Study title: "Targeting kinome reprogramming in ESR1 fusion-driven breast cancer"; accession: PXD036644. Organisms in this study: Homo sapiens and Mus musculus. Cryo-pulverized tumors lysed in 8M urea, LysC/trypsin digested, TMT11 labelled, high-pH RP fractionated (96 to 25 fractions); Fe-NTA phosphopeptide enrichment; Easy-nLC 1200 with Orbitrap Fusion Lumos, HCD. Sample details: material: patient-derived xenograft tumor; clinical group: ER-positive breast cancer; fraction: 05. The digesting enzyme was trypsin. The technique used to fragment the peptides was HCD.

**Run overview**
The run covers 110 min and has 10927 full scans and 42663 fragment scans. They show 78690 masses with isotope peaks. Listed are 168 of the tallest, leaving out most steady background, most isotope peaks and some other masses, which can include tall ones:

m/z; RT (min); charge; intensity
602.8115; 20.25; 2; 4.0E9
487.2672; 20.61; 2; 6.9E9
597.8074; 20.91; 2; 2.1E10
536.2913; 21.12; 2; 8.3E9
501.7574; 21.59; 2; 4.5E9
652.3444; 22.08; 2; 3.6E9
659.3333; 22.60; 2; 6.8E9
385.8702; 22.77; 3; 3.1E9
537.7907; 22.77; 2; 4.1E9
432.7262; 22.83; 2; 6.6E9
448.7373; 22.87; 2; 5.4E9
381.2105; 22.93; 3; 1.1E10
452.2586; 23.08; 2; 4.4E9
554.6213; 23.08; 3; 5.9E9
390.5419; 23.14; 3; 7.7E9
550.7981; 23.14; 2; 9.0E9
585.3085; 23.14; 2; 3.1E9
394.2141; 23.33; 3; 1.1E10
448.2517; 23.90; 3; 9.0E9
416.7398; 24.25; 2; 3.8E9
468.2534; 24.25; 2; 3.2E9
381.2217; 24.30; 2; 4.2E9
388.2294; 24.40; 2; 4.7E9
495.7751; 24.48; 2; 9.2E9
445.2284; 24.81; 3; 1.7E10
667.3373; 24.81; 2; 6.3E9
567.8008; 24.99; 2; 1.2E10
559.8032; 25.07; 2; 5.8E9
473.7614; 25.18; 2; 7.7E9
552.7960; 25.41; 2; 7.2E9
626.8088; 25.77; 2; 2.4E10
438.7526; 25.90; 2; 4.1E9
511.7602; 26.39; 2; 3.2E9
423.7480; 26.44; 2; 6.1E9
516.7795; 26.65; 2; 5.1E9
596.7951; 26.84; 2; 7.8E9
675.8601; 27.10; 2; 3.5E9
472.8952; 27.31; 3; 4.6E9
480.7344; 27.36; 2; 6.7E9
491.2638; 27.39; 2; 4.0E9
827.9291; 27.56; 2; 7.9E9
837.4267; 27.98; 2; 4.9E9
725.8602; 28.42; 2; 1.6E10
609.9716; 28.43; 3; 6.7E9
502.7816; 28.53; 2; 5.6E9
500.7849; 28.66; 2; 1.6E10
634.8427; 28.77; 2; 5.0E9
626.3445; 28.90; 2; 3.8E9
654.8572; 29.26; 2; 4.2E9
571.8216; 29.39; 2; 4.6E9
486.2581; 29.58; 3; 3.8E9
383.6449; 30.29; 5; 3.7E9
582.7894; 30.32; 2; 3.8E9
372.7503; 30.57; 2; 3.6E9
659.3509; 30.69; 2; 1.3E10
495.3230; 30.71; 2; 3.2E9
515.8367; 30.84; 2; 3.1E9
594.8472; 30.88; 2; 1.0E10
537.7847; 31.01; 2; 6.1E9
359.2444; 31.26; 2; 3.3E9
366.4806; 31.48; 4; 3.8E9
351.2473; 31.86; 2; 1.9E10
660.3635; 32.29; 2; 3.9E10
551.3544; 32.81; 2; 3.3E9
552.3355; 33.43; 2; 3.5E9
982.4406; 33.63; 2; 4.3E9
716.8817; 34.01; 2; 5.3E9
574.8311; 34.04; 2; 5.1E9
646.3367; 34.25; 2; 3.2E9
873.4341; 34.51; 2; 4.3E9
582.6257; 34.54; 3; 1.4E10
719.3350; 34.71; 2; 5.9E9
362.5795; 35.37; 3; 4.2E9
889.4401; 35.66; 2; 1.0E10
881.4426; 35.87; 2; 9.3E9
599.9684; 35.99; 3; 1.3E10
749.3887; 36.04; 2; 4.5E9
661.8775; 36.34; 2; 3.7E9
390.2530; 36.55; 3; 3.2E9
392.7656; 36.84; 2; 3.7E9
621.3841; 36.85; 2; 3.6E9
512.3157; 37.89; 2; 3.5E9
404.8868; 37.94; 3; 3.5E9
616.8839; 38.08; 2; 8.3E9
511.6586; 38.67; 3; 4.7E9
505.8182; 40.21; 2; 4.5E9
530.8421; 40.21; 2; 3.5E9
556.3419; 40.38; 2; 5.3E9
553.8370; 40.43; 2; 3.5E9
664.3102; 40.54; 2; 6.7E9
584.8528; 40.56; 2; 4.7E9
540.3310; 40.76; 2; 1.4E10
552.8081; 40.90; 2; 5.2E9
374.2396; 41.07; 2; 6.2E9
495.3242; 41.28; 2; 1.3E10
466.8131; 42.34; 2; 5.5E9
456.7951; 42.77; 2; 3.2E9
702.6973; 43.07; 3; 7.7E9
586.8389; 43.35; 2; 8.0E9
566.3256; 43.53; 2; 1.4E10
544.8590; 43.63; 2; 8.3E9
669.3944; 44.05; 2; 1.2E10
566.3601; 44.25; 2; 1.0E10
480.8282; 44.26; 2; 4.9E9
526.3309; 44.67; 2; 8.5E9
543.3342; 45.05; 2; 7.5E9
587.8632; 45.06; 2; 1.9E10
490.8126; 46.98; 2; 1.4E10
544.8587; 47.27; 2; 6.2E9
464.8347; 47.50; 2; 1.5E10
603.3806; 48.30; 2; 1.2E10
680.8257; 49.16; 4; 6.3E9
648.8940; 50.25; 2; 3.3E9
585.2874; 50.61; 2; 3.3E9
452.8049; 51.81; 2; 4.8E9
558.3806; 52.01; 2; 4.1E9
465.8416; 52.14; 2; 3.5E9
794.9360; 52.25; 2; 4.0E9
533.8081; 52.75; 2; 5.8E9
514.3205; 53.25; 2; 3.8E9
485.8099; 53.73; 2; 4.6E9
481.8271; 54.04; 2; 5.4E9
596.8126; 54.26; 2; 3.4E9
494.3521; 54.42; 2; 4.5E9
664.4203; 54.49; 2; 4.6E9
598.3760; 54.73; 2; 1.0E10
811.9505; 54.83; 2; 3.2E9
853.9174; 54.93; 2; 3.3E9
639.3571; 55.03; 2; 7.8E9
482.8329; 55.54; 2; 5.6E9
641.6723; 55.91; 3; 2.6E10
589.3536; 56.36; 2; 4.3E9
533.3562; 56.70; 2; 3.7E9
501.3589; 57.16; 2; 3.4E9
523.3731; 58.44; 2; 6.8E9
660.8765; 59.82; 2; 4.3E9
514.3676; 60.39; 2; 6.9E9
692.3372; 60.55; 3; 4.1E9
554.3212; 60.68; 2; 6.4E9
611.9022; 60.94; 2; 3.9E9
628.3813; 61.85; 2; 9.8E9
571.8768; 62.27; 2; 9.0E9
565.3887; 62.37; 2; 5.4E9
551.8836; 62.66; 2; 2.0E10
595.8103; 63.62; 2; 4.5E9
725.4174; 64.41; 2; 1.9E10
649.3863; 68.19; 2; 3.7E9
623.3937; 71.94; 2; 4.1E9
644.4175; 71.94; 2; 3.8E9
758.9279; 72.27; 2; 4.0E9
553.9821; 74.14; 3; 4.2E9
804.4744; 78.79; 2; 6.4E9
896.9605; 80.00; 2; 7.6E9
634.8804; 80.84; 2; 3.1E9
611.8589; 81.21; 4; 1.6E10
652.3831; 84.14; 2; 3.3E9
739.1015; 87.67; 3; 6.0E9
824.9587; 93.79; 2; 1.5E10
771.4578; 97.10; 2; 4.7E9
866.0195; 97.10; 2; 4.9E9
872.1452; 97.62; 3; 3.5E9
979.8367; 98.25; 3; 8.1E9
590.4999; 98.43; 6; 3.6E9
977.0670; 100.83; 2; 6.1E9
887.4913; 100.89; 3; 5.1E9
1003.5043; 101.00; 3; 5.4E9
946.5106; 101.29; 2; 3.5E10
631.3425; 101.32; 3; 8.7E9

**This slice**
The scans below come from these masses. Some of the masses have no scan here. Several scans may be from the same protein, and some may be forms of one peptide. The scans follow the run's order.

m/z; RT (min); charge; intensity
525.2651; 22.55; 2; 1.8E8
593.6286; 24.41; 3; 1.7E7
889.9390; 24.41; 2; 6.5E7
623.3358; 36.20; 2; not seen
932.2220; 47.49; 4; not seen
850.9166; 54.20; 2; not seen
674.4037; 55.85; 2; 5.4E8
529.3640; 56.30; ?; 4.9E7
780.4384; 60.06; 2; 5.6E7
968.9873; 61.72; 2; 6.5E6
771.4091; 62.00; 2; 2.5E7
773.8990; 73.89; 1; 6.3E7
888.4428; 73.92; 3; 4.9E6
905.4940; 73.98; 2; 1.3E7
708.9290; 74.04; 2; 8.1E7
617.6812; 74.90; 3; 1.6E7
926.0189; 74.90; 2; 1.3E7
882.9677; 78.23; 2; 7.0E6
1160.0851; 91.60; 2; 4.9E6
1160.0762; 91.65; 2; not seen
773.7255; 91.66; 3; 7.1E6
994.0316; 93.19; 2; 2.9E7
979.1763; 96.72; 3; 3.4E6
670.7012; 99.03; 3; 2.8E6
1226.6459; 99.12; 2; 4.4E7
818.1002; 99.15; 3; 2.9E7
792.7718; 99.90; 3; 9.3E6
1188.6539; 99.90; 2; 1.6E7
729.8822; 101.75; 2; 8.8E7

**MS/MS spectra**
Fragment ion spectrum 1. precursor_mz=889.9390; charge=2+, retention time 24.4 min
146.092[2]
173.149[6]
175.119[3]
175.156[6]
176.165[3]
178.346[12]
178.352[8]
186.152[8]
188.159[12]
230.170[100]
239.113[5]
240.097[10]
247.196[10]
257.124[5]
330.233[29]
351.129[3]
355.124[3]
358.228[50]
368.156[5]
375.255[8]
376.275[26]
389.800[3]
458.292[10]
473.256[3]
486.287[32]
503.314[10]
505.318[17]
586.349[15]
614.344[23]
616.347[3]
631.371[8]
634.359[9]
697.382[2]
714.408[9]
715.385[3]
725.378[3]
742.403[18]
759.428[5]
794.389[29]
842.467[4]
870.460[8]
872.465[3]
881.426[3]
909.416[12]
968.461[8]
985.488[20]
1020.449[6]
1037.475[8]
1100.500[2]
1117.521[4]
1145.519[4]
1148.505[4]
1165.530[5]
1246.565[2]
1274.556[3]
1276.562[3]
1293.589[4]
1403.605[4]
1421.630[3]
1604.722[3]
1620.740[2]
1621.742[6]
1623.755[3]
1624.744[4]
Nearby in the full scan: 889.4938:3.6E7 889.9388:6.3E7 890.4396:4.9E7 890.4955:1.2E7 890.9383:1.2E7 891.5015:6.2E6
Possible sequences: {"[+229.1629]-QQQQQDC[+57.0215]EEK[+229.1629]": "firm, 99%"}
From: Rab GTPase-binding effector protein 2 (RABEP2, Q9H5N1)
Annotated peaks:
- 230.170: tag ion
- 358.228: b1
- 486.287: b2
- 330.233: a1
- 794.389: y4
- 376.275: y1
- 614.344: b3
- 985.488: b6
- 742.403: b4
- 505.318: y2
- 586.349: a3
- 909.416: y5
- 458.292: a2
- 714.408: a4
- 634.359: y3
- 870.460: b5
- 1037.475: y6
- 968.461: b6-17
- 1020.449: y6-17
- 257.124: internal QQ
- 1165.530: y7
- 1148.505: y7-17
- 1403.605: b9
- 1117.521: a7
- 842.467: a5
- 1145.519: b7
- 1293.589: y8
- 1274.556: b8
- 1276.562: y8-17
- 725.378: b4-17
- 881.426: precursor-17^2+
- 616.347: y3-18
- 1246.565: a8

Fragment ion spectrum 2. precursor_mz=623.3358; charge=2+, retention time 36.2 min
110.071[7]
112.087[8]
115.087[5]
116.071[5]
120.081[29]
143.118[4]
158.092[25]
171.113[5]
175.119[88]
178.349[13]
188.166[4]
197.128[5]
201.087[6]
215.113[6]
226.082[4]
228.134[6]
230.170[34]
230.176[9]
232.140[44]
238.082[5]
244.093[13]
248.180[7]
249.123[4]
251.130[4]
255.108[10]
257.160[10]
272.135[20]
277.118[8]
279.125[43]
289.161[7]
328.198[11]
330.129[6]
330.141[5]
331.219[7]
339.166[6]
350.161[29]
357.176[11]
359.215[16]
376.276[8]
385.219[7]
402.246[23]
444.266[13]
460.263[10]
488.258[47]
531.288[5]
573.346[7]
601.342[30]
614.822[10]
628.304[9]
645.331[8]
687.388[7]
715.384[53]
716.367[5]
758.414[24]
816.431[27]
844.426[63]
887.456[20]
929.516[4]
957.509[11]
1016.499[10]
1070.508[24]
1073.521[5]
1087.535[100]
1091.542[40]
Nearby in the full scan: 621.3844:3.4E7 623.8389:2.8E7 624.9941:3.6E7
Possible sequences: {"[+229.1629]-EEINELNR": "firm, 99%"}
From: Keratin, type II cuticular Hb1 (KRT81, Q14533) (or a close relative), a common contaminant
Annotated peaks:
- 175.119: y1
- 844.426: b5
- 715.384: b4
- 488.258: b2
- 230.170: tag ion
- 601.342: b3
- 816.431: a5
- 158.092: y1-17
- 758.414: y6
- 402.246: y3
- 887.456: y7
- 272.135: y2-17
- 359.215: b1
- 244.093: internal NE
- 357.176: internal EIN
- 957.509: b6
- 614.822: precursor-17^2+
- 460.263: a2
- 628.304: y5-17
- 112.087: Imm-R-17
- 645.331: y5
- 331.219: a1
- 385.219: y3-17
- 289.161: y2
- 687.388: a4
- 573.346: a3
- 228.134: internal IN
- 339.166: internal EIN-18
- 531.288: y4
- 226.082: internal NE-18
- 929.516: a6

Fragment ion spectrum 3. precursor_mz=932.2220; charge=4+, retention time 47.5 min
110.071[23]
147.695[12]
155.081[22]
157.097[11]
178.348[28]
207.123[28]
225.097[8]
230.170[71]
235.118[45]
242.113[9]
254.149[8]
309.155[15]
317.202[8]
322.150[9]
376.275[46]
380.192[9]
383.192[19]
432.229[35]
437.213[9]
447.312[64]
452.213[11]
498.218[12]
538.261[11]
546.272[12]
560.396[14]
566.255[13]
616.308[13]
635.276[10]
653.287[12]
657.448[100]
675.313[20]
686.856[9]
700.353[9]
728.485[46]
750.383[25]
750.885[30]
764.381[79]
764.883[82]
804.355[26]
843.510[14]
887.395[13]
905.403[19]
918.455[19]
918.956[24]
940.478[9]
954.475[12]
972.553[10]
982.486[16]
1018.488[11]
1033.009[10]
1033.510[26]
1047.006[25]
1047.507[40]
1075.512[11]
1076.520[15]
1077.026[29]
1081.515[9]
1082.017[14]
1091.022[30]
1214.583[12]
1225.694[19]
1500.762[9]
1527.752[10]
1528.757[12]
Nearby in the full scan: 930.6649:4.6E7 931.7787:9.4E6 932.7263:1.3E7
Possible sequences: {"[+229.1629]-SDNEETLGRPAQPPNAGESPHSPGVEDAPIAK[+229.1629]": "firm, 99%"}
From: LIM domain and actin-binding protein 1 (Lima1, Q9ERG0, Mus musculus)
Annotated peaks:
- 657.448: y4
- 764.883: b12^2+ M+1
- 764.381: b12^2+
- 230.170: tag ion
- 447.312: y2
- 376.275: y1
- 728.485: y5
- 235.118: internal PH
- 1047.507: a8
- 432.229: b2
- 207.123: internal PH-28
- 804.355: b5
- 1047.006: b18^2+
- 918.956: b15^2+ M+1
- 110.071: Imm-H
- 155.081: internal PG
- 675.313: b4
- 918.455: b15^2+
- 383.192: internal PGVE
- 1225.694: y10
- 905.403: b6
- 982.486: b17^2+
- 309.155: internal PPN
- 843.510: y6
- 1082.017: b19-17^2+
- 560.396: y3
- 566.255: internal PPNAGE
- 887.395: b6-18
- 616.308: b9^2+
- 1214.583: b9-17
- 498.218: internal PGVED
- 546.272: b3
- 1528.757: b12 M+1
- 1018.488: b7
- 1075.512: b8
- 157.097: internal GV
- 972.553: y7
- 1527.752: b12
- 1081.515: b19-18^2+
- 322.150: internal SPH
- 700.353: b11^2+
- 242.113: internal SPG
- 380.192: internal PPNA
- 437.213: internal QPPN
- 225.097: internal HS
- 317.202: b1
- 254.149: internal PGV

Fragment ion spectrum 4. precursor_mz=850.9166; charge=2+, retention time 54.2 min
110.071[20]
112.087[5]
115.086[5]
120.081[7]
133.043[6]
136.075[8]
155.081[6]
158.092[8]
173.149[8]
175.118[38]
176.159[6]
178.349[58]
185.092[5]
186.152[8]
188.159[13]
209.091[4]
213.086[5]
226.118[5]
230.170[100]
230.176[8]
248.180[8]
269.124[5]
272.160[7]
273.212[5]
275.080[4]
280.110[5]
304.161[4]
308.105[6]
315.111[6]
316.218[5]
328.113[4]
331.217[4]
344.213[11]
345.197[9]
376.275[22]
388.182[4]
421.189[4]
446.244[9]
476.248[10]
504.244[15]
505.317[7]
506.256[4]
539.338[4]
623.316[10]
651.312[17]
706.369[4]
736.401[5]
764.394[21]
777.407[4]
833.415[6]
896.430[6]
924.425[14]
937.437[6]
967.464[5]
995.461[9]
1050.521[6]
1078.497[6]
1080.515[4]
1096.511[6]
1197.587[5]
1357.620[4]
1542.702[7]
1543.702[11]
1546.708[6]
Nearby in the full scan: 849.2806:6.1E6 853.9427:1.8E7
Possible sequences: {"[+229.1629]-NC[+57.0215]FLC[+57.0215]ATVTTER": "firm, 99%"}
From: Exocyst complex component 1 (EXOC1, Q9NV70)
Annotated peaks:
- 230.170: tag ion
- 175.118: y1
- 764.394: b4
- 651.312: b3
- 504.244: b2
- 924.425: b5
- 344.213: b1
- 623.316: a3
- 476.248: a2
- 995.461: b6
- 158.092: y1-17
- 272.160: internal ATV
- 120.081: Imm-F
- 133.043: Imm-C(cam)
- 1078.497: b7-18
- 1096.511: b7
- 1050.521: y9
- 937.437: y8
- 896.430: a5
- 112.087: Imm-R-17
- 316.218: a1
- 967.464: a6
- 1197.587: y10
- 736.401: a4
- 421.189: internal C[+57.0215]FL
- 777.407: y7
- 388.182: y3-17
- 304.161: y2
- 706.369: y6
- 1357.620: y11
- 506.256: y4

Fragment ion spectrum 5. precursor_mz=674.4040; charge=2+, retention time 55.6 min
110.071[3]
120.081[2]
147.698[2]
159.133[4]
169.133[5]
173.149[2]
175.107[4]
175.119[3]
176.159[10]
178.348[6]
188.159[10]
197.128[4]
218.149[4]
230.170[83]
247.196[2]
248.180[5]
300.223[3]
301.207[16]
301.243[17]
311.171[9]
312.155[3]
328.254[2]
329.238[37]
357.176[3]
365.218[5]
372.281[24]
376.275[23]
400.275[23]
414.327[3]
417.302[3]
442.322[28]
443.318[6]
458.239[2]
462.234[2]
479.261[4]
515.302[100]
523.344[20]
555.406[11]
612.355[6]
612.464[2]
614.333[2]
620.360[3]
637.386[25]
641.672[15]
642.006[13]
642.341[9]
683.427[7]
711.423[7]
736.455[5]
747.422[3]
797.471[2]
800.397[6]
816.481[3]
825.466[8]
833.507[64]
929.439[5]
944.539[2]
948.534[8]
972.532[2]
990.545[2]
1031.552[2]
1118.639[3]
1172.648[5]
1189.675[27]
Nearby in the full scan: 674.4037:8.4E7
Possible sequences: unassigned

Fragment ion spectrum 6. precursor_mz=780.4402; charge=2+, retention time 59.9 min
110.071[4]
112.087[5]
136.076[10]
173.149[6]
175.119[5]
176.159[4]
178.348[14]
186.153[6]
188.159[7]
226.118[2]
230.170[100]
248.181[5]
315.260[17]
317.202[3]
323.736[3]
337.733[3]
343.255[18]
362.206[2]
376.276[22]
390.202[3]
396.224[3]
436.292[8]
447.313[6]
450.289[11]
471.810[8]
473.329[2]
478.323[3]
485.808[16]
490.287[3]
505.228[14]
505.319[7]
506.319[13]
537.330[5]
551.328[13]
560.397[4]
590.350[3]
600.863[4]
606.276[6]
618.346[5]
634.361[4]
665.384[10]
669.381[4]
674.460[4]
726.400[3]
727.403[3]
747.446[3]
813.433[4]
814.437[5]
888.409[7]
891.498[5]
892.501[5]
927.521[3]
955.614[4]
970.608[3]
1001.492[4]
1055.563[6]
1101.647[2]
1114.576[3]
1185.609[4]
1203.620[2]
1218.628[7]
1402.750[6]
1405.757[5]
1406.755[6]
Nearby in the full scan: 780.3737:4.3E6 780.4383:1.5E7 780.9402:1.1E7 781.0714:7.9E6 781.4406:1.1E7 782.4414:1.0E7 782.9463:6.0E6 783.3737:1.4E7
Possible sequences: {"[+229.1629]-IYYGSLEEK[+229.1629]": "firm, 99%"}
From: U4/U6 small nuclear ribonucleoprotein Prp4 (PRPF4, O43172)
Annotated peaks:
- 230.170: tag ion
- 376.276: y1
- 343.255: b1
- 315.260: a1
- 506.319: b2
- 136.076: Imm-Y
- 505.319: y2
- 1055.563: b7
- 891.498: y6
- 669.381: b3
- 634.361: y3
- 813.433: b5
- 478.323: a2
- 726.400: b4
- 747.446: y4

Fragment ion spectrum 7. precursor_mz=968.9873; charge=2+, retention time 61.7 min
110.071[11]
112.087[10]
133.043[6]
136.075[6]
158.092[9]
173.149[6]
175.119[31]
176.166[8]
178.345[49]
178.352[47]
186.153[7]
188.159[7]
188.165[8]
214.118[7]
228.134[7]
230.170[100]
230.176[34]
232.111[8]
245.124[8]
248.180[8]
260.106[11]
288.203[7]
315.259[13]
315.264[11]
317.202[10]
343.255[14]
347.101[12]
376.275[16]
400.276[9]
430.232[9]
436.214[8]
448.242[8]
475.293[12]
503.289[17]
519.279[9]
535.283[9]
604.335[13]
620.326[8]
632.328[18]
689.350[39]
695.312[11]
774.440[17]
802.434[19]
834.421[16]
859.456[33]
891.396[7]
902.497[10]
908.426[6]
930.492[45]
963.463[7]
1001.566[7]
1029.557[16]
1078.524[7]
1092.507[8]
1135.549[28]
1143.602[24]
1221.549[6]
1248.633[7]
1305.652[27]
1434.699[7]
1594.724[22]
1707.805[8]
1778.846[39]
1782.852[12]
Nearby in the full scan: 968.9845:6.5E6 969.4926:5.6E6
Possible sequences: {"[+229.1629]-LC[+57.0215]EGIGAVNVC[+57.0215]VSSSR": "firm, 99%"}
From: Keratin, type II cuticular Hb1 (KRT81, Q14533) (or a close relative), a common contaminant
Annotated peaks:
- 230.170: tag ion
- 930.492: b7
- 689.350: b4
- 859.456: b6
- 175.119: y1
- 1135.549: y11
- 1305.652: y13
- 1143.602: b9
- 1594.724: y15
- 802.434: b5
- 632.328: b3
- 774.440: a5
- 503.289: b2
- 1029.557: b8
- 343.255: b1
- 604.335: a3
- 315.259: a1
- 347.101: internal C[+57.0215]EG
- 475.293: a2
- 260.106: internal VC[+57.0215]
- 695.312: y6
- 112.087: Imm-R-17
- 902.497: a7
- 158.092: y1-17
- 535.283: y5
- 232.111: internal VC[+57.0215]-28
- 436.214: y4
- 245.124: y2-17
- 214.118: internal VN
- 1248.633: y12
- 891.396: y8-17
- 228.134: internal GIG
- 1001.566: a8
- 1078.524: y10
- 1434.699: y14
- 908.426: y8
- 133.043: Imm-C(cam)

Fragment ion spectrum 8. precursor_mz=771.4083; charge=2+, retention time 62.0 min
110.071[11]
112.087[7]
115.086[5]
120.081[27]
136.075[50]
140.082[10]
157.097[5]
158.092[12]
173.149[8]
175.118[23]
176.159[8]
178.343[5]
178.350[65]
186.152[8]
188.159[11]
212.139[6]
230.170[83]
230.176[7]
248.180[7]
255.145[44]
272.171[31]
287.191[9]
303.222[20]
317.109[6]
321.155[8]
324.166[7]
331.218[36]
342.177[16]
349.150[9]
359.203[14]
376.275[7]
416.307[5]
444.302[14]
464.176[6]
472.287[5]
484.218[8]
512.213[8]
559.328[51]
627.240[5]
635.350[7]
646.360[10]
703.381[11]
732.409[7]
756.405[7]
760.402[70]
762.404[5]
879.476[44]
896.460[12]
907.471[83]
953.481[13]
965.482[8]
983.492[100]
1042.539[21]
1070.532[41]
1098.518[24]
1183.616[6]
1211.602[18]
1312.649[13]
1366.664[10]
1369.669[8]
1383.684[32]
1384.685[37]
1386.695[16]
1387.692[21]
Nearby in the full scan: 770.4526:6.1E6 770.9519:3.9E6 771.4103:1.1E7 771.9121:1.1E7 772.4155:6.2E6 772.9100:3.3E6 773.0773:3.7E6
Possible sequences: {"[+229.1629]-TLDSGGFYISPR": "firm, 99%"}
From: Tyrosine-protein kinase HCK (Hck, P08103, Mus musculus)
Annotated peaks:
- 983.492: y9
- 230.170: tag ion
- 907.471: b7
- 760.402: b6
- 559.328: b3
- 136.075: Imm-Y
- 879.476: a7
- 255.145: y2-17
- 1070.532: b8
- 331.218: b1
- 272.171: y2
- 120.081: Imm-F
- 1098.518: y10
- 175.118: y1
- 1042.539: a8
- 303.222: a1
- 1211.602: y11
- 342.177: y3-17
- 359.203: y3
- 444.302: b2
- 896.460: y8
- 158.092: y1-17
- 703.381: b5
- 646.360: b4
- 349.150: internal SGGF
- 965.482: y9-18
- 635.350: y5
- 112.087: Imm-R-17
- 732.409: a6
- 317.109: internal DSGG
- 1183.616: b9
- 472.287: y4
- 416.307: a2
- 762.404: precursor-18^2+

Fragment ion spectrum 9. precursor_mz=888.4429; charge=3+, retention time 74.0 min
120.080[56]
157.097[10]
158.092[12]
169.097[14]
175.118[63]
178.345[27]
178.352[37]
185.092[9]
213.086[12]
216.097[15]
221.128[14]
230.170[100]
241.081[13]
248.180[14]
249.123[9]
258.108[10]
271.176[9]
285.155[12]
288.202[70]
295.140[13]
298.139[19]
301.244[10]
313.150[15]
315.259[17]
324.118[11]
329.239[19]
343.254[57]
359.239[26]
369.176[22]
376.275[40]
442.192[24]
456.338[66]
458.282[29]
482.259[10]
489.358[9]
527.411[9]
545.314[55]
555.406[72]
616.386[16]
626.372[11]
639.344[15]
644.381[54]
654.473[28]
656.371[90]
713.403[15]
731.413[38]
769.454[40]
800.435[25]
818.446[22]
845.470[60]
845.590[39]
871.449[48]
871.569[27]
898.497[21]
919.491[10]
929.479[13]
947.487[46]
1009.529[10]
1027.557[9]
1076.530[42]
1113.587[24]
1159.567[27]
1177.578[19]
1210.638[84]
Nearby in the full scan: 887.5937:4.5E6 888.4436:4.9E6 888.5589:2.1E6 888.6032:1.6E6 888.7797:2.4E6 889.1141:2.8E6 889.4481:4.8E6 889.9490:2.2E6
Possible sequences: {"[+229.1629]-VESVSSEETFEPSQELPAEALR": "firm, 99%"}
From: Glycogenin-2 (GYG2, O15488)
Annotated peaks:
- 230.170: tag ion
- 656.371: y6
- 1210.638: y11
- 288.202: y2
- 175.118: y1
- 120.080: Imm-F
- 545.314: b3
- 644.381: b4
- 947.487: b7
- 1076.530: b8
- 769.454: y7
- 731.413: b5
- 458.282: b2
- 1159.567: b9-18
- 359.239: y3
- 800.435: b6-18
- 442.192: internal EPSQ
- 1113.587: y10
- 369.176: internal PAEA
- 818.446: b6
- 898.497: y8
- 329.239: b1
- 1177.578: b9
- 298.139: internal PAE
- 616.386: a4
- 713.403: b5-18
- 216.097: internal SQ
- 639.344: y6-17
- 313.150: internal PSQ
- 221.128: internal TF-28
- 169.097: internal PA
- 929.479: b7-18
- 295.140: internal PSQ-18
- 158.092: y1-17
- 626.372: b4-18
- 258.108: internal QE
- 482.259: internal PAEAL
- 301.244: a1
- 157.097: internal PS-28
- 919.491: a7
- 1009.529: y9-17
- 185.092: internal PS
- 271.176: y2-17
- 249.123: internal TF

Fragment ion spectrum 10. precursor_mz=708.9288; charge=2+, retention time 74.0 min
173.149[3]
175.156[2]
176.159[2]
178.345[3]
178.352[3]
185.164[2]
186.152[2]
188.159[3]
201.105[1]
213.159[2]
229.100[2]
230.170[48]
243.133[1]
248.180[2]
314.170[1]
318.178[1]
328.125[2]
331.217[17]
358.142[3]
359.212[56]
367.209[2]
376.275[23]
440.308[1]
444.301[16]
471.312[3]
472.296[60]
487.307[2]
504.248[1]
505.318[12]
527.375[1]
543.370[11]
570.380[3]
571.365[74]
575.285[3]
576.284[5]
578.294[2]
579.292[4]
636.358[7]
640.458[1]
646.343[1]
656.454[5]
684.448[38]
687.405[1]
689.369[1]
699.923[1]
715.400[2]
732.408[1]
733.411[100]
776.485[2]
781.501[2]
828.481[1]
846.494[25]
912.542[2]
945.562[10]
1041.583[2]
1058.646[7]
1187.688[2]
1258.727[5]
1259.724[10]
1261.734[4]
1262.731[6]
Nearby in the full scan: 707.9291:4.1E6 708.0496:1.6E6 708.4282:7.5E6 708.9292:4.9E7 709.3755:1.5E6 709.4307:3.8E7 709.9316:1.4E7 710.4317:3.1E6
Possible sequences: {"[+229.1629]-EIVLPMEK[+229.1629]": "firm, 99%"}
From: Rab GTPase-binding effector protein 2 (RABEP2, Q9H5N1)
Annotated peaks:
- 733.411: y4
- 571.365: b3
- 472.296: b2
- 359.212: b1
- 230.170: tag ion
- 684.448: b4
- 846.494: y5
- 376.275: y1
- 331.217: a1
- 444.301: a2
- 505.318: y2
- 543.370: a3
- 945.562: y6
- 636.358: y3
- 1058.646: y7
- 656.454: a4
- 358.142: internal PME
- 1041.583: b7
- 213.159: internal IV
- 912.542: b6
- 715.400: y4-18
- 229.100: internal PM
- 781.501: b5
- 487.307: y2-18
- 367.209: y4^2+
- 185.164: internal IV-28
- 699.923: precursor-18^2+
- 201.105: internal PM-28
- 828.481: y5-18

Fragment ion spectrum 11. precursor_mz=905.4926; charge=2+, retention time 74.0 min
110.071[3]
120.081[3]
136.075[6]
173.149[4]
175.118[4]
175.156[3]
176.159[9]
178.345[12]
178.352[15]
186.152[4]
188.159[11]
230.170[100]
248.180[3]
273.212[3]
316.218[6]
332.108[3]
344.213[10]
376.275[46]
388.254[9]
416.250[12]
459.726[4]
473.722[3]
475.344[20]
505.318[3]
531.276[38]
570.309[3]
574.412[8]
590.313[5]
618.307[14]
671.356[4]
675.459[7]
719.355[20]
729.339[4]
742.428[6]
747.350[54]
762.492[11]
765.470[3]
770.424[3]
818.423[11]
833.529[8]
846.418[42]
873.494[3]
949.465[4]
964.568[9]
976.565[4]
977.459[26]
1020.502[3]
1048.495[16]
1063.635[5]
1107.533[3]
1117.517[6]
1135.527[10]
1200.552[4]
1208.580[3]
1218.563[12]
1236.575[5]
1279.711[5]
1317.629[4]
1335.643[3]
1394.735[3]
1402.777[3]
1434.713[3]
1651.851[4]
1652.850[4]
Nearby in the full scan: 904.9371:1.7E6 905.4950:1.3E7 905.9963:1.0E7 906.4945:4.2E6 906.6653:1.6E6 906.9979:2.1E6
Possible sequences: {"[+229.1629]-WDSEVMASTVVK[+229.1629]": "firm, 99%"}
From: NAD(P)H-hydrate epimerase (NAXE, Q8NCW5)
Annotated peaks:
- 230.170: tag ion
- 747.350: b4
- 376.275: y1
- 846.418: b5
- 531.276: b2
- 977.459: b6
- 719.355: a4
- 475.344: y2
- 1048.495: b7
- 618.307: b3
- 1218.563: b9-18
- 416.250: b1
- 762.492: y5
- 818.423: a5
- 1135.527: b8
- 964.568: y7
- 388.254: a1
- 574.412: y3
- 833.529: y6
- 675.459: y4
- 1117.517: b8-18
- 1236.575: b9
- 1063.635: y8
- 590.313: a3
- 1279.711: y10
- 729.339: b4-18
- 1317.629: b10-18
- 949.465: a6
- 1394.735: y11
- 1335.643: b10
- 1208.580: a9
- 1020.502: a7
- 1434.713: b11
- 1107.533: a8
- 332.108: internal DSE

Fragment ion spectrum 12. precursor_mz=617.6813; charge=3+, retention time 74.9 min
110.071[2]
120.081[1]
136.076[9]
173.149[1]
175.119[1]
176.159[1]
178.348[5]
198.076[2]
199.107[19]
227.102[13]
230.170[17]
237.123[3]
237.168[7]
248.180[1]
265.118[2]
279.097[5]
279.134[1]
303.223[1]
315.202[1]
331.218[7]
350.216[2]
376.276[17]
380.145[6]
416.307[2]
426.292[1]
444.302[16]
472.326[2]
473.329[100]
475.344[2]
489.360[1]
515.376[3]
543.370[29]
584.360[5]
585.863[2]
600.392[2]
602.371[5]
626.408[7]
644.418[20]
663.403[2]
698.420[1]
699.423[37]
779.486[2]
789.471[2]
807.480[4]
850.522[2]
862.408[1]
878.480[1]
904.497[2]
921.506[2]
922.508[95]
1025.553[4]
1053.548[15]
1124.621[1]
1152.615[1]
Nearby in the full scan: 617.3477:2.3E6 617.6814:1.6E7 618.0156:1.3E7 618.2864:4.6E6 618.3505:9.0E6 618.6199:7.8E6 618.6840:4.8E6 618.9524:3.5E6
Possible sequences: {"[+229.1629]-TLVTYDMVPEPK[+229.1629]": "firm, 99%"}
From: Cytochrome c oxidase subunit 5A, mitochondrial (COX5A, P20674)
Annotated peaks:
- 473.329: y2
- 922.508: b6
- 699.423: y4
- 543.370: b3
- 644.418: b4
- 199.107: internal PE-28
- 376.276: y1
- 230.170: tag ion
- 444.302: b2
- 1053.548: b7
- 227.102: internal PE
- 136.076: Imm-Y
- 331.218: b1
- 626.408: b4-18
- 237.168: y2^2+
- 380.145: internal TYD
- 602.371: y3
- 279.097: internal YD
- 584.360: y3-18
- 807.480: b5
- 1025.553: a7
- 515.376: a3
- 237.123: internal TY-28
- 350.216: y4^2+
- 789.471: b5-18
- 416.307: a2
- 904.497: b6-18
- 265.118: internal TY
- 779.486: a5
- 1152.615: b8
- 303.223: a1
- 426.292: b2-18
- 1124.621: a8

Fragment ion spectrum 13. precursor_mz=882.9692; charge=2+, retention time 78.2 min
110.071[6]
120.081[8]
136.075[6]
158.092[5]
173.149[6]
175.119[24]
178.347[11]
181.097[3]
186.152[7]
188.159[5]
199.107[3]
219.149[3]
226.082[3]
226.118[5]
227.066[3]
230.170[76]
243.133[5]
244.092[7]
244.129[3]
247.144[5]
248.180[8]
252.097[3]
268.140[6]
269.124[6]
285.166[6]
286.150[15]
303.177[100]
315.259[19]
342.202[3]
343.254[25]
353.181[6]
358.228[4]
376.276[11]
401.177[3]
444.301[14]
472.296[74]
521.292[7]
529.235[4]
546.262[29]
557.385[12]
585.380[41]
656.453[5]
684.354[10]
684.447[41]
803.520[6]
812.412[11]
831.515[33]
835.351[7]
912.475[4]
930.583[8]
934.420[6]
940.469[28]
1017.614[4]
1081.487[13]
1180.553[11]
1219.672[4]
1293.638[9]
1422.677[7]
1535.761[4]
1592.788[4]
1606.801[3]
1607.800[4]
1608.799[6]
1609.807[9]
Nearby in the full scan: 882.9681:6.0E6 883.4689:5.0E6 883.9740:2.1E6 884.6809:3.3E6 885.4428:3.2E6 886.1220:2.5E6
Possible sequences: {"[+229.1629]-LEIVFVSSDQDQR": "firm, 99%"}
From: Nucleoredoxin (Nxn, P97346, Mus musculus)
Annotated peaks:
- 303.177: y2
- 230.170: tag ion
- 472.296: b2
- 585.380: b3
- 684.447: b4
- 831.515: b5
- 546.262: y4
- 343.254: b1
- 175.119: y1
- 315.259: a1
- 286.150: y2-17
- 444.301: a2
- 1081.487: y9
- 557.385: a3
- 1180.553: y10
- 1293.638: y11
- 930.583: b6
- 120.081: Imm-F
- 244.092: internal DQ
- 835.351: y7
- 1422.677: y12
- 934.420: y8
- 285.166: y2-18
- 803.520: a5
- 158.092: y1-17
- 656.453: a4
- 243.133: internal EI
- 247.144: internal VF
- 1219.672: b9
- 529.235: y4-17
- 1017.614: b7
- 219.149: internal VF-28
- 401.177: y3-17
- 342.202: internal EIV

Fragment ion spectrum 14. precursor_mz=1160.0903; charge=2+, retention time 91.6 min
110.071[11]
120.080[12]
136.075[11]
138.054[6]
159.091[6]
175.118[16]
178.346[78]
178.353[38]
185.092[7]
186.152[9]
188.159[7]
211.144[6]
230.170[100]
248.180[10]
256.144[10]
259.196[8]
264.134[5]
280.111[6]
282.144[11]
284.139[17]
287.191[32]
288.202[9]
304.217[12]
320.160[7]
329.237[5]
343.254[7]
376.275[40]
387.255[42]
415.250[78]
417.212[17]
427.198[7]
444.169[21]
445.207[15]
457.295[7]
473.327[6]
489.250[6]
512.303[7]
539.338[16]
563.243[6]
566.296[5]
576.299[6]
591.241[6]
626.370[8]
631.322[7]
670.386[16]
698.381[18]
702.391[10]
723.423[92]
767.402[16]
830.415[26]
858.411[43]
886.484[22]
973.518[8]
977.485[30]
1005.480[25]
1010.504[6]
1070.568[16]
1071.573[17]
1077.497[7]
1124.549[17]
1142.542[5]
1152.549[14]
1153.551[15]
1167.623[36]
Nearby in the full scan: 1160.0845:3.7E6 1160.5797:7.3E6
Possible sequences: {"[+229.1629]-GQPWC[+57.0215]FFPPSYPSYK[+229.1629]": "firm, 99%"}
From: Lysosomal alpha-glucosidase (GAA, P10253)
Annotated peaks:
- 230.170: tag ion
- 723.423: y4
- 415.250: b2
- 858.411: b5
- 387.255: a2
- 376.275: y1
- 1167.623: y8
- 287.191: b1
- 977.485: a6
- 830.415: a5
- 1005.480: b6
- 886.484: y5
- 444.169: internal PWC[+57.0215]
- 698.381: b4
- 1071.573: y7 M+1
- 1124.549: a7
- 284.139: internal PW
- 1070.568: y7
- 670.386: a4
- 539.338: y2
- 1153.551: b7 M+1
- 445.207: internal PPSY
- 1152.549: b7
- 120.080: Imm-F
- 136.075: Imm-Y
- 282.144: internal PPS
- 256.144: internal PW-28
- 626.370: y3
- 973.518: y6
- 259.196: a1
- 512.303: b3
- 185.092: internal PS
- 159.091: Imm-W
- 591.241: internal PWC[+57.0215]F
- 489.250: internal FFPP
- 264.134: internal PPS-18

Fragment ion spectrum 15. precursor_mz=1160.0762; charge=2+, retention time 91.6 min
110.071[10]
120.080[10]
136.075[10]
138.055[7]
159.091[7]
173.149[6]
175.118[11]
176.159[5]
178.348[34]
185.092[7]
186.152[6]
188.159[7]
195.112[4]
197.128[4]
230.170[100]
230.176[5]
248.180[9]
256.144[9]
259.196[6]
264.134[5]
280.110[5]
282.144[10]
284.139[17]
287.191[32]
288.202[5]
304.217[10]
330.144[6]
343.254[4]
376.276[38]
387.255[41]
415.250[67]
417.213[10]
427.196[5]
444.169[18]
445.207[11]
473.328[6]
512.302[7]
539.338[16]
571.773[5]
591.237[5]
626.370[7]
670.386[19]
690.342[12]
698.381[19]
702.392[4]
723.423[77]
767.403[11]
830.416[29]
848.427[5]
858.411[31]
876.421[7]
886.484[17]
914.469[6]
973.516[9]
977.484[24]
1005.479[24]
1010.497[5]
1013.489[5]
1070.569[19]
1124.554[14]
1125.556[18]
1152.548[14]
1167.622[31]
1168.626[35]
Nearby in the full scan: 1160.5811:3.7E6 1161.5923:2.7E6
Same precursor as scan 14 and at about the same time. Shared peaks include that scan's y1, y2, y3, y4, y5, y6, y7 and y8.
Possible sequences: {"[+229.1629]-GQPWC[+57.0215]FFPPSYPSYK[+229.1629]": "good, 90%"}
From: Lysosomal alpha-glucosidase (GAA, P10253)
Annotated peaks:
- 230.170: tag ion
- 723.423: y4
- 415.250: b2
- 387.255: a2
- 376.276: y1
- 1168.626: y8 M+1
- 287.191: b1
- 1167.622: y8
- 858.411: b5
- 830.416: a5
- 1005.479: b6
- 977.484: a6
- 670.386: a4
- 1070.569: y7
- 698.381: b4
- 1125.556: a7 M+1
- 444.169: internal PWC[+57.0215]
- 886.484: y5
- 284.139: internal PW
- 539.338: y2
- 1152.548: b7
- 1124.554: a7
- 445.207: internal PPSY
- 136.075: Imm-Y
- 282.144: internal PPS
- 120.080: Imm-F
- 973.516: y6
- 256.144: internal PW-28
- 512.302: b3
- 159.091: Imm-W
- 185.092: internal PS
- 626.370: y3
- 259.196: a1
- 264.134: internal PPS-18
- 591.237: internal PWC[+57.0215]F
- 195.112: internal PP

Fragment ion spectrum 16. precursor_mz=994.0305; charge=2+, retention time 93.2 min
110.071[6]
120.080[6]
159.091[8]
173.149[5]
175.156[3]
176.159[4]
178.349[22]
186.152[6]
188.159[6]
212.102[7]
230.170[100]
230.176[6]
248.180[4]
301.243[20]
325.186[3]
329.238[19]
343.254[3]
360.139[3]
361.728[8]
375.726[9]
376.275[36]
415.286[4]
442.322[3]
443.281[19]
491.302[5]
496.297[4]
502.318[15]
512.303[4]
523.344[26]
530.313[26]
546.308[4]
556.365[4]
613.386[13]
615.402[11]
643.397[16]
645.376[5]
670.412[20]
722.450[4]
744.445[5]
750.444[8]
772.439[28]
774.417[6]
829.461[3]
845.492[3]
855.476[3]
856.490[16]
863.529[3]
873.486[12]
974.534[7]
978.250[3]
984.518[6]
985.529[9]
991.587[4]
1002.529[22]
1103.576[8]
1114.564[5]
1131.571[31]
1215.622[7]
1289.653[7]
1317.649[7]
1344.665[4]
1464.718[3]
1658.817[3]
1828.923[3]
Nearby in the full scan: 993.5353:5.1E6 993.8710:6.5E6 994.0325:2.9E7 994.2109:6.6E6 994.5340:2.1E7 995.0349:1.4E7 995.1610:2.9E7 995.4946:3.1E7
Possible sequences: {"[+229.1629]-VNSLETEEWFFK[+229.1629]": "firm, 99%"}
From: Tyrosine-protein kinase HCK (Hck, P08103, Mus musculus)
Annotated peaks:
- 230.170: tag ion
- 376.275: y1
- 1131.571: b8
- 772.439: b5
- 523.344: y2
- 530.313: b3
- 1002.529: b7
- 301.243: a1
- 670.412: y3
- 329.238: b1
- 443.281: b2
- 643.397: b4
- 856.490: y4
- 502.318: a3
- 873.486: b6
- 615.402: a4
- 985.529: y5
- 159.091: Imm-W
- 1103.576: a8
- 1317.649: b9
- 974.534: a7
- 1289.653: a9
- 1215.622: y7
- 120.080: Imm-F
- 984.518: b7-18
- 744.445: a5
- 512.303: b3-18
- 415.286: a2
- 1344.665: y8
- 845.492: a6
- 360.139: internal ETE
- 1658.817: y11
- 855.476: b6-18
- 1464.718: b10
Probably co-isolated: [+229.1629]-IVNGHLQPNLVDLC[+57.0215]ASVAELDDK[+229.1629], 3+, precursor 993.53. Ions: b2 442.322, y2 491.302, b3 556.365, b4 613.386, b5 750.444, b6 863.529, b7 991.587

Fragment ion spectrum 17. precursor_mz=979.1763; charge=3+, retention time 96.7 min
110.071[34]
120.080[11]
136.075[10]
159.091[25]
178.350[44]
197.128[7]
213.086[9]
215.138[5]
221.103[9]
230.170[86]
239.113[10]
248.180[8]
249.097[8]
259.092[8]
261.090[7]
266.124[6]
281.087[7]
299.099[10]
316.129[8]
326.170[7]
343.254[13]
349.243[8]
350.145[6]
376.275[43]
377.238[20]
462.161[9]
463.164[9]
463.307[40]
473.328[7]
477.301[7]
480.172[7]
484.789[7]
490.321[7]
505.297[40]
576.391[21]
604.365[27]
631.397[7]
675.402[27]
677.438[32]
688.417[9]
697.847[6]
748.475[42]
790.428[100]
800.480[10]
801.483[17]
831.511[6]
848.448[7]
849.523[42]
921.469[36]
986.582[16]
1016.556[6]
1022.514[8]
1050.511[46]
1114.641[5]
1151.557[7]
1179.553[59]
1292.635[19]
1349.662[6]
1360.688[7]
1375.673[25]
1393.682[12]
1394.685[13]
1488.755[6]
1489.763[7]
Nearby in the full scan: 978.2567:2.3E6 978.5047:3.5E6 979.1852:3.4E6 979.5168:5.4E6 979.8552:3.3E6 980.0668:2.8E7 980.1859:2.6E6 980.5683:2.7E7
Possible sequences: {"[+229.1629]-FQVADMEELTIWEQHTATLSK[+229.1629]": "firm, 99%"}
From: Isoform 4 of Tight junction protein ZO-3 (TJP3, O95049-4)
Annotated peaks:
- 790.428: b5
- 230.170: tag ion
- 1179.553: b8
- 1050.511: b7
- 376.275: y1
- 849.523: y6
- 748.475: y5
- 505.297: b2
- 463.307: y2
- 921.469: b6
- 110.071: Imm-H
- 677.438: y4
- 675.402: b4
- 604.365: b3
- 159.091: Imm-W
- 1375.673: b10-18
- 576.391: y3
- 377.238: b1
- 1292.635: b9
- 986.582: y7
- 1394.685: b10 M+1
- 1393.682: b10
- 120.080: Imm-F
- 239.113: internal HT
- 221.103: internal HT-18
- 349.243: a1
- 1022.514: a7
- 259.092: internal EE
- 316.129: internal WE
- 484.789: y7-18^2+
- 261.090: internal ME
- 1489.763: b11-18 M+1
- 1151.557: a8
- 477.301: a2
- 197.128: internal LT-18
- 831.511: y6-18
- 1488.755: b11-18
- 266.124: internal QH
- 215.138: internal LT
- 1114.641: y8

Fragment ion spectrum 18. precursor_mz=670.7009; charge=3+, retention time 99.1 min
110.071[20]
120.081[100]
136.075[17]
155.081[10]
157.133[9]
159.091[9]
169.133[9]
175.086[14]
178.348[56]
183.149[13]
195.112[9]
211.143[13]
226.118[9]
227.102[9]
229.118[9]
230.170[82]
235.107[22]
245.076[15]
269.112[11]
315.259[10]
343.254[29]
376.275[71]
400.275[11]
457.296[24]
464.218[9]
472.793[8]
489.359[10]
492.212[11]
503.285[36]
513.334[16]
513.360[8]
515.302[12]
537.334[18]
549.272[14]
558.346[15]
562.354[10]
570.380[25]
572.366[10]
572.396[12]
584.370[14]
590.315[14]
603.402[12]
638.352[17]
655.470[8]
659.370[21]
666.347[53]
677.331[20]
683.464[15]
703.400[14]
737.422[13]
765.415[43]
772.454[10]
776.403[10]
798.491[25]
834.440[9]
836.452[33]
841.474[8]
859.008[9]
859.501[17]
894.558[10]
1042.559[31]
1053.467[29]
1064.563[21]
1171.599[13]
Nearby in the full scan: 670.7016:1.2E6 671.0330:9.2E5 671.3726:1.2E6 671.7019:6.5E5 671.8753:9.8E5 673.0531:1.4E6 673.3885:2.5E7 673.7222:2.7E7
Possible sequences: no reliable match

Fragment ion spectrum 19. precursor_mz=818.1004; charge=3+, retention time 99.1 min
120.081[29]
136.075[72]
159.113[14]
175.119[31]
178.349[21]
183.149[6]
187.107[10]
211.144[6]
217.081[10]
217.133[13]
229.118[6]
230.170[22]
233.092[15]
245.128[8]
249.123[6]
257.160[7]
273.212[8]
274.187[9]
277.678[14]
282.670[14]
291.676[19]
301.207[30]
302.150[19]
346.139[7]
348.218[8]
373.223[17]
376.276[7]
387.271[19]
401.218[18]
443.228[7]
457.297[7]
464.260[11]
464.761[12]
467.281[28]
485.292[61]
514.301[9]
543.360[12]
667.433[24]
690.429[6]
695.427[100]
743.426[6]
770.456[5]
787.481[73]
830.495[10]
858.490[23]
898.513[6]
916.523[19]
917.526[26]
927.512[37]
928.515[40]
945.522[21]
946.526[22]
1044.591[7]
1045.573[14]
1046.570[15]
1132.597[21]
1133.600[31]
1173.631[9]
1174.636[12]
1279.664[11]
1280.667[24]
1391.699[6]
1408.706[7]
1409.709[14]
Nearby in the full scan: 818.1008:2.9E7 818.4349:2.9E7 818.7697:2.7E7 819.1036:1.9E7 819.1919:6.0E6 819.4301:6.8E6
Possible sequences: {"[+229.1629]-APSPLYSVEFSEEPFGVIVR": "firm, 99%"}
From: Lysosomal alpha-glucosidase (GAA, P10253)
Annotated peaks:
- 695.427: b5
- 787.481: y7
- 136.075: Imm-Y
- 485.292: b3
- 928.515: b7-18 M+1
- 927.512: b7-18
- 175.119: y1
- 301.207: b1
- 120.081: Imm-F
- 467.281: b3-18
- 917.526: a7
- 667.433: a5
- 858.490: b6
- 946.526: b7 M+1
- 230.170: tag ion
- 1132.597: y10
- 945.522: b7
- 916.523: y8
- 387.271: y3
- 302.150: internal PFG
- 401.218: internal PFGV
- 1046.570: y9 M+1
- 159.113: internal SV-28
- 1045.573: y9
- 217.133: internal PF-28
- 543.360: y5
- 1174.636: b9 M+1
- 1279.664: y11
- 830.495: a6
- 217.081: internal SE
- 187.107: internal SV
- 274.187: y2
- 514.301: internal PFGVI
- 1173.631: b9
- 273.212: a1
- 245.128: internal PF
- 1408.706: y12
- 257.160: y2-17
- 457.297: a3
- 1044.591: b8
- 183.149: internal PL-28
- 211.144: internal PL
- 229.118: internal VE
- 690.429: y6
- 898.513: y8-18
- 770.456: y7-17

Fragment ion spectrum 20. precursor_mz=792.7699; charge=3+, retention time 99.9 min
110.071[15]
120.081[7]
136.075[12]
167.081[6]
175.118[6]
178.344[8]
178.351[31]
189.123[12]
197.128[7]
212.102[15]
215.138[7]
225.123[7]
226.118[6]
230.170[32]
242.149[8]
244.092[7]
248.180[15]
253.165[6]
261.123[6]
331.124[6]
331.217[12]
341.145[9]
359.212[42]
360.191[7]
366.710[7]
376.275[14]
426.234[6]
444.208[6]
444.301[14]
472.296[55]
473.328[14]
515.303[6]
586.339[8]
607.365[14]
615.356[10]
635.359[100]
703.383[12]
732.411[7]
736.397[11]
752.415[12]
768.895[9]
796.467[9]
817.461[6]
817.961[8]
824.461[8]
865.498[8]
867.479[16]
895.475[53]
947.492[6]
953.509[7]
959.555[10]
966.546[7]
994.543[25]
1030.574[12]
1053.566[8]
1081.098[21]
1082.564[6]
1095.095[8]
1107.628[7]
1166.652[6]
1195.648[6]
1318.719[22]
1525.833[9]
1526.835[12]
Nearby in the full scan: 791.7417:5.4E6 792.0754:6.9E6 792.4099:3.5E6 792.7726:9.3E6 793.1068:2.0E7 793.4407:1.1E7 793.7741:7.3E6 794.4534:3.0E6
Possible sequences: {"[+229.1629]-EIYPYVIQELRPTLNELG": "firm, 99%"}
From: Cytochrome c oxidase subunit 5A, mitochondrial (COX5A, P20674)
Annotated peaks:
- 635.359: b3
- 472.296: b2
- 895.475: b5
- 359.212: b1
- 230.170: tag ion
- 994.543: b6
- 867.479: a5
- 444.301: a2
- 607.365: a3
- 189.123: y2
- 331.217: a1
- 136.075: Imm-Y
- 242.149: internal IQ
- 817.961: b11^2+ M+1
- 215.138: internal TL
- 966.546: a6
- 732.411: b4
- 1107.628: b7
- 197.128: internal TL-18
- 244.092: internal NE
- 360.191: internal PYV
- 817.461: b11^2+
- 426.234: internal PTLN
- 261.123: internal YP

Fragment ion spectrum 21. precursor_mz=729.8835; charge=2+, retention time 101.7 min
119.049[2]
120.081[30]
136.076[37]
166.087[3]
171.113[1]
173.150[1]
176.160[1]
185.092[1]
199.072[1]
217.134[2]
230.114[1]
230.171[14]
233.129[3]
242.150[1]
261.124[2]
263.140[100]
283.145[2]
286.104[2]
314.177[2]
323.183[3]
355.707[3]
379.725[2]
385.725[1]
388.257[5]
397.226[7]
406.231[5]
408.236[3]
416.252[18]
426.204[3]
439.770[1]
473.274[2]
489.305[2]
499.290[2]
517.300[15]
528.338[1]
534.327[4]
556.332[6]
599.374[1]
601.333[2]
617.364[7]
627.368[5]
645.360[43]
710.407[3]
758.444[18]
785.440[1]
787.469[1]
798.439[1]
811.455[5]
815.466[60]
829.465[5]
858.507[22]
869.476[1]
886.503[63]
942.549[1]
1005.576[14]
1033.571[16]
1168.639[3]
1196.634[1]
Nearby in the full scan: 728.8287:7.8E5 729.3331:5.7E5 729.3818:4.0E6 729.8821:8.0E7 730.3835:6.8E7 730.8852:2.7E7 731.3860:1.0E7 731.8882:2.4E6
Possible sequences: {"[+229.1629]-WTQLGAFYPF": "firm, 99%"}
From: Lysosomal alpha-glucosidase (GAA, P10253)
Annotated peaks:
- 263.140: y2
- 886.503: b6
- 815.466: b5
- 645.360: b3
- 136.076: Imm-Y
- 120.081: Imm-F
- 858.507: a6
- 758.444: b4
- 416.252: b1
- 1033.571: b7
- 517.300: b2
- 230.171: tag ion
- 1005.576: a7
- 617.364: a3
- 388.257: a1
- 233.129: internal YP-28
- 426.204: y3
- 1168.639: a8
- 166.087: y1
- 261.124: internal YP
- 499.290: b2-18
- 489.305: a2
- 787.469: a5
- 230.114: internal TQ
- 798.439: b5-17
- 1196.634: b8
- 242.150: internal QL
- 869.476: b6-17
- 171.113: internal LG

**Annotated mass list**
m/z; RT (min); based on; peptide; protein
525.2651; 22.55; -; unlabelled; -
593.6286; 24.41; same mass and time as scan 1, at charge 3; [+229.1629]-QQQQQDC[+57.0215]EEK[+229.1629]; RABEP2
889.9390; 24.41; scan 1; [+229.1629]-QQQQQDC[+57.0215]EEK[+229.1629]; RABEP2
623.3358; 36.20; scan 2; [+229.1629]-EEINELNR; KRT81 (or a close relative), a contaminant
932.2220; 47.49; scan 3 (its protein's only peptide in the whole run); [+229.1629]-SDNEETLGRPAQPPNAGESPHSPGVEDAPIAK[+229.1629]; Lima1 (rests on one peptide)
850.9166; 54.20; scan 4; [+229.1629]-NC[+57.0215]FLC[+57.0215]ATVTTER; EXOC1
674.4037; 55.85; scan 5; unlabelled; -
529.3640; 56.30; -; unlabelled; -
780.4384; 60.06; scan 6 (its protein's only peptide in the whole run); [+229.1629]-IYYGSLEEK[+229.1629]; PRPF4 (rests on one peptide)
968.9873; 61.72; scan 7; [+229.1629]-LC[+57.0215]EGIGAVNVC[+57.0215]VSSSR; KRT81 (or a close relative), a contaminant
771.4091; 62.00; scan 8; [+229.1629]-TLDSGGFYISPR; Hck
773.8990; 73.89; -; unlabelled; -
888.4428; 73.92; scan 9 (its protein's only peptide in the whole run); [+229.1629]-VESVSSEETFEPSQELPAEALR; GYG2 (rests on one peptide)
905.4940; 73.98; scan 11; [+229.1629]-WDSEVMASTVVK[+229.1629]; NAXE
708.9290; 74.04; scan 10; [+229.1629]-EIVLPMEK[+229.1629]; RABEP2
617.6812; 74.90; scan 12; [+229.1629]-TLVTYDMVPEPK[+229.1629]; COX5A
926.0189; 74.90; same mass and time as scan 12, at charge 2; [+229.1629]-TLVTYDMVPEPK[+229.1629]; COX5A
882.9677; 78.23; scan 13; [+229.1629]-LEIVFVSSDQDQR; Nxn
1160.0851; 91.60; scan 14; [+229.1629]-GQPWC[+57.0215]FFPPSYPSYK[+229.1629]; GAA
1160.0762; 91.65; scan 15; [+229.1629]-GQPWC[+57.0215]FFPPSYPSYK[+229.1629]; GAA
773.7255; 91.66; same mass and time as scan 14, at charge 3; [+229.1629]-GQPWC[+57.0215]FFPPSYPSYK[+229.1629]; GAA
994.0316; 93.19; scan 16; [+229.1629]-VNSLETEEWFFK[+229.1629]; Hck
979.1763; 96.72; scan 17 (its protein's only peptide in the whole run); [+229.1629]-FQVADMEELTIWEQHTATLSK[+229.1629]; TJP3 (rests on one peptide)
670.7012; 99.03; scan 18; unlabelled; -
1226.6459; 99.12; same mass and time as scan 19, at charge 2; [+229.1629]-APSPLYSVEFSEEPFGVIVR; GAA
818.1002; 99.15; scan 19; [+229.1629]-APSPLYSVEFSEEPFGVIVR; GAA
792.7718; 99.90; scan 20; [+229.1629]-EIYPYVIQELRPTLNELG; COX5A
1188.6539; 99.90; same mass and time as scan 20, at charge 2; [+229.1629]-EIYPYVIQELRPTLNELG; COX5A
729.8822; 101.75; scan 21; [+229.1629]-WTQLGAFYPF; GAA

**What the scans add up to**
- Scans 1 and 10: 2 peptides of Rab GTPase-binding effector protein 2 (RABEP2, Q9H5N1). These scans cover residues 109-118 and 154-161 of its 569 residues.
- Scans 2 and 7: 2 peptides of Keratin, type II cuticular Hb1 (KRT81, Q14533), a common contaminant. These scans cover residues 320-327 and 417-432 of its 505 residues. 1 of the peptides could also come from a close relative.
- Scans 8 and 16: 2 peptides of Tyrosine-protein kinase HCK (Hck, P08103, Mus musculus). These scans cover residues 134-145 and 200-211 of its 524 residues.
- Scans 12 and 20: 2 peptides of Cytochrome c oxidase subunit 5A, mitochondrial (COX5A, P20674). These scans cover residues 76-87 and 121-138 of its 150 residues.
- Scans 14, 15, 19 and 21: 3 peptides of Lysosomal alpha-glucosidase (GAA, P10253). These scans cover residues 123-137, 204-223 and 661-670 of its 952 residues.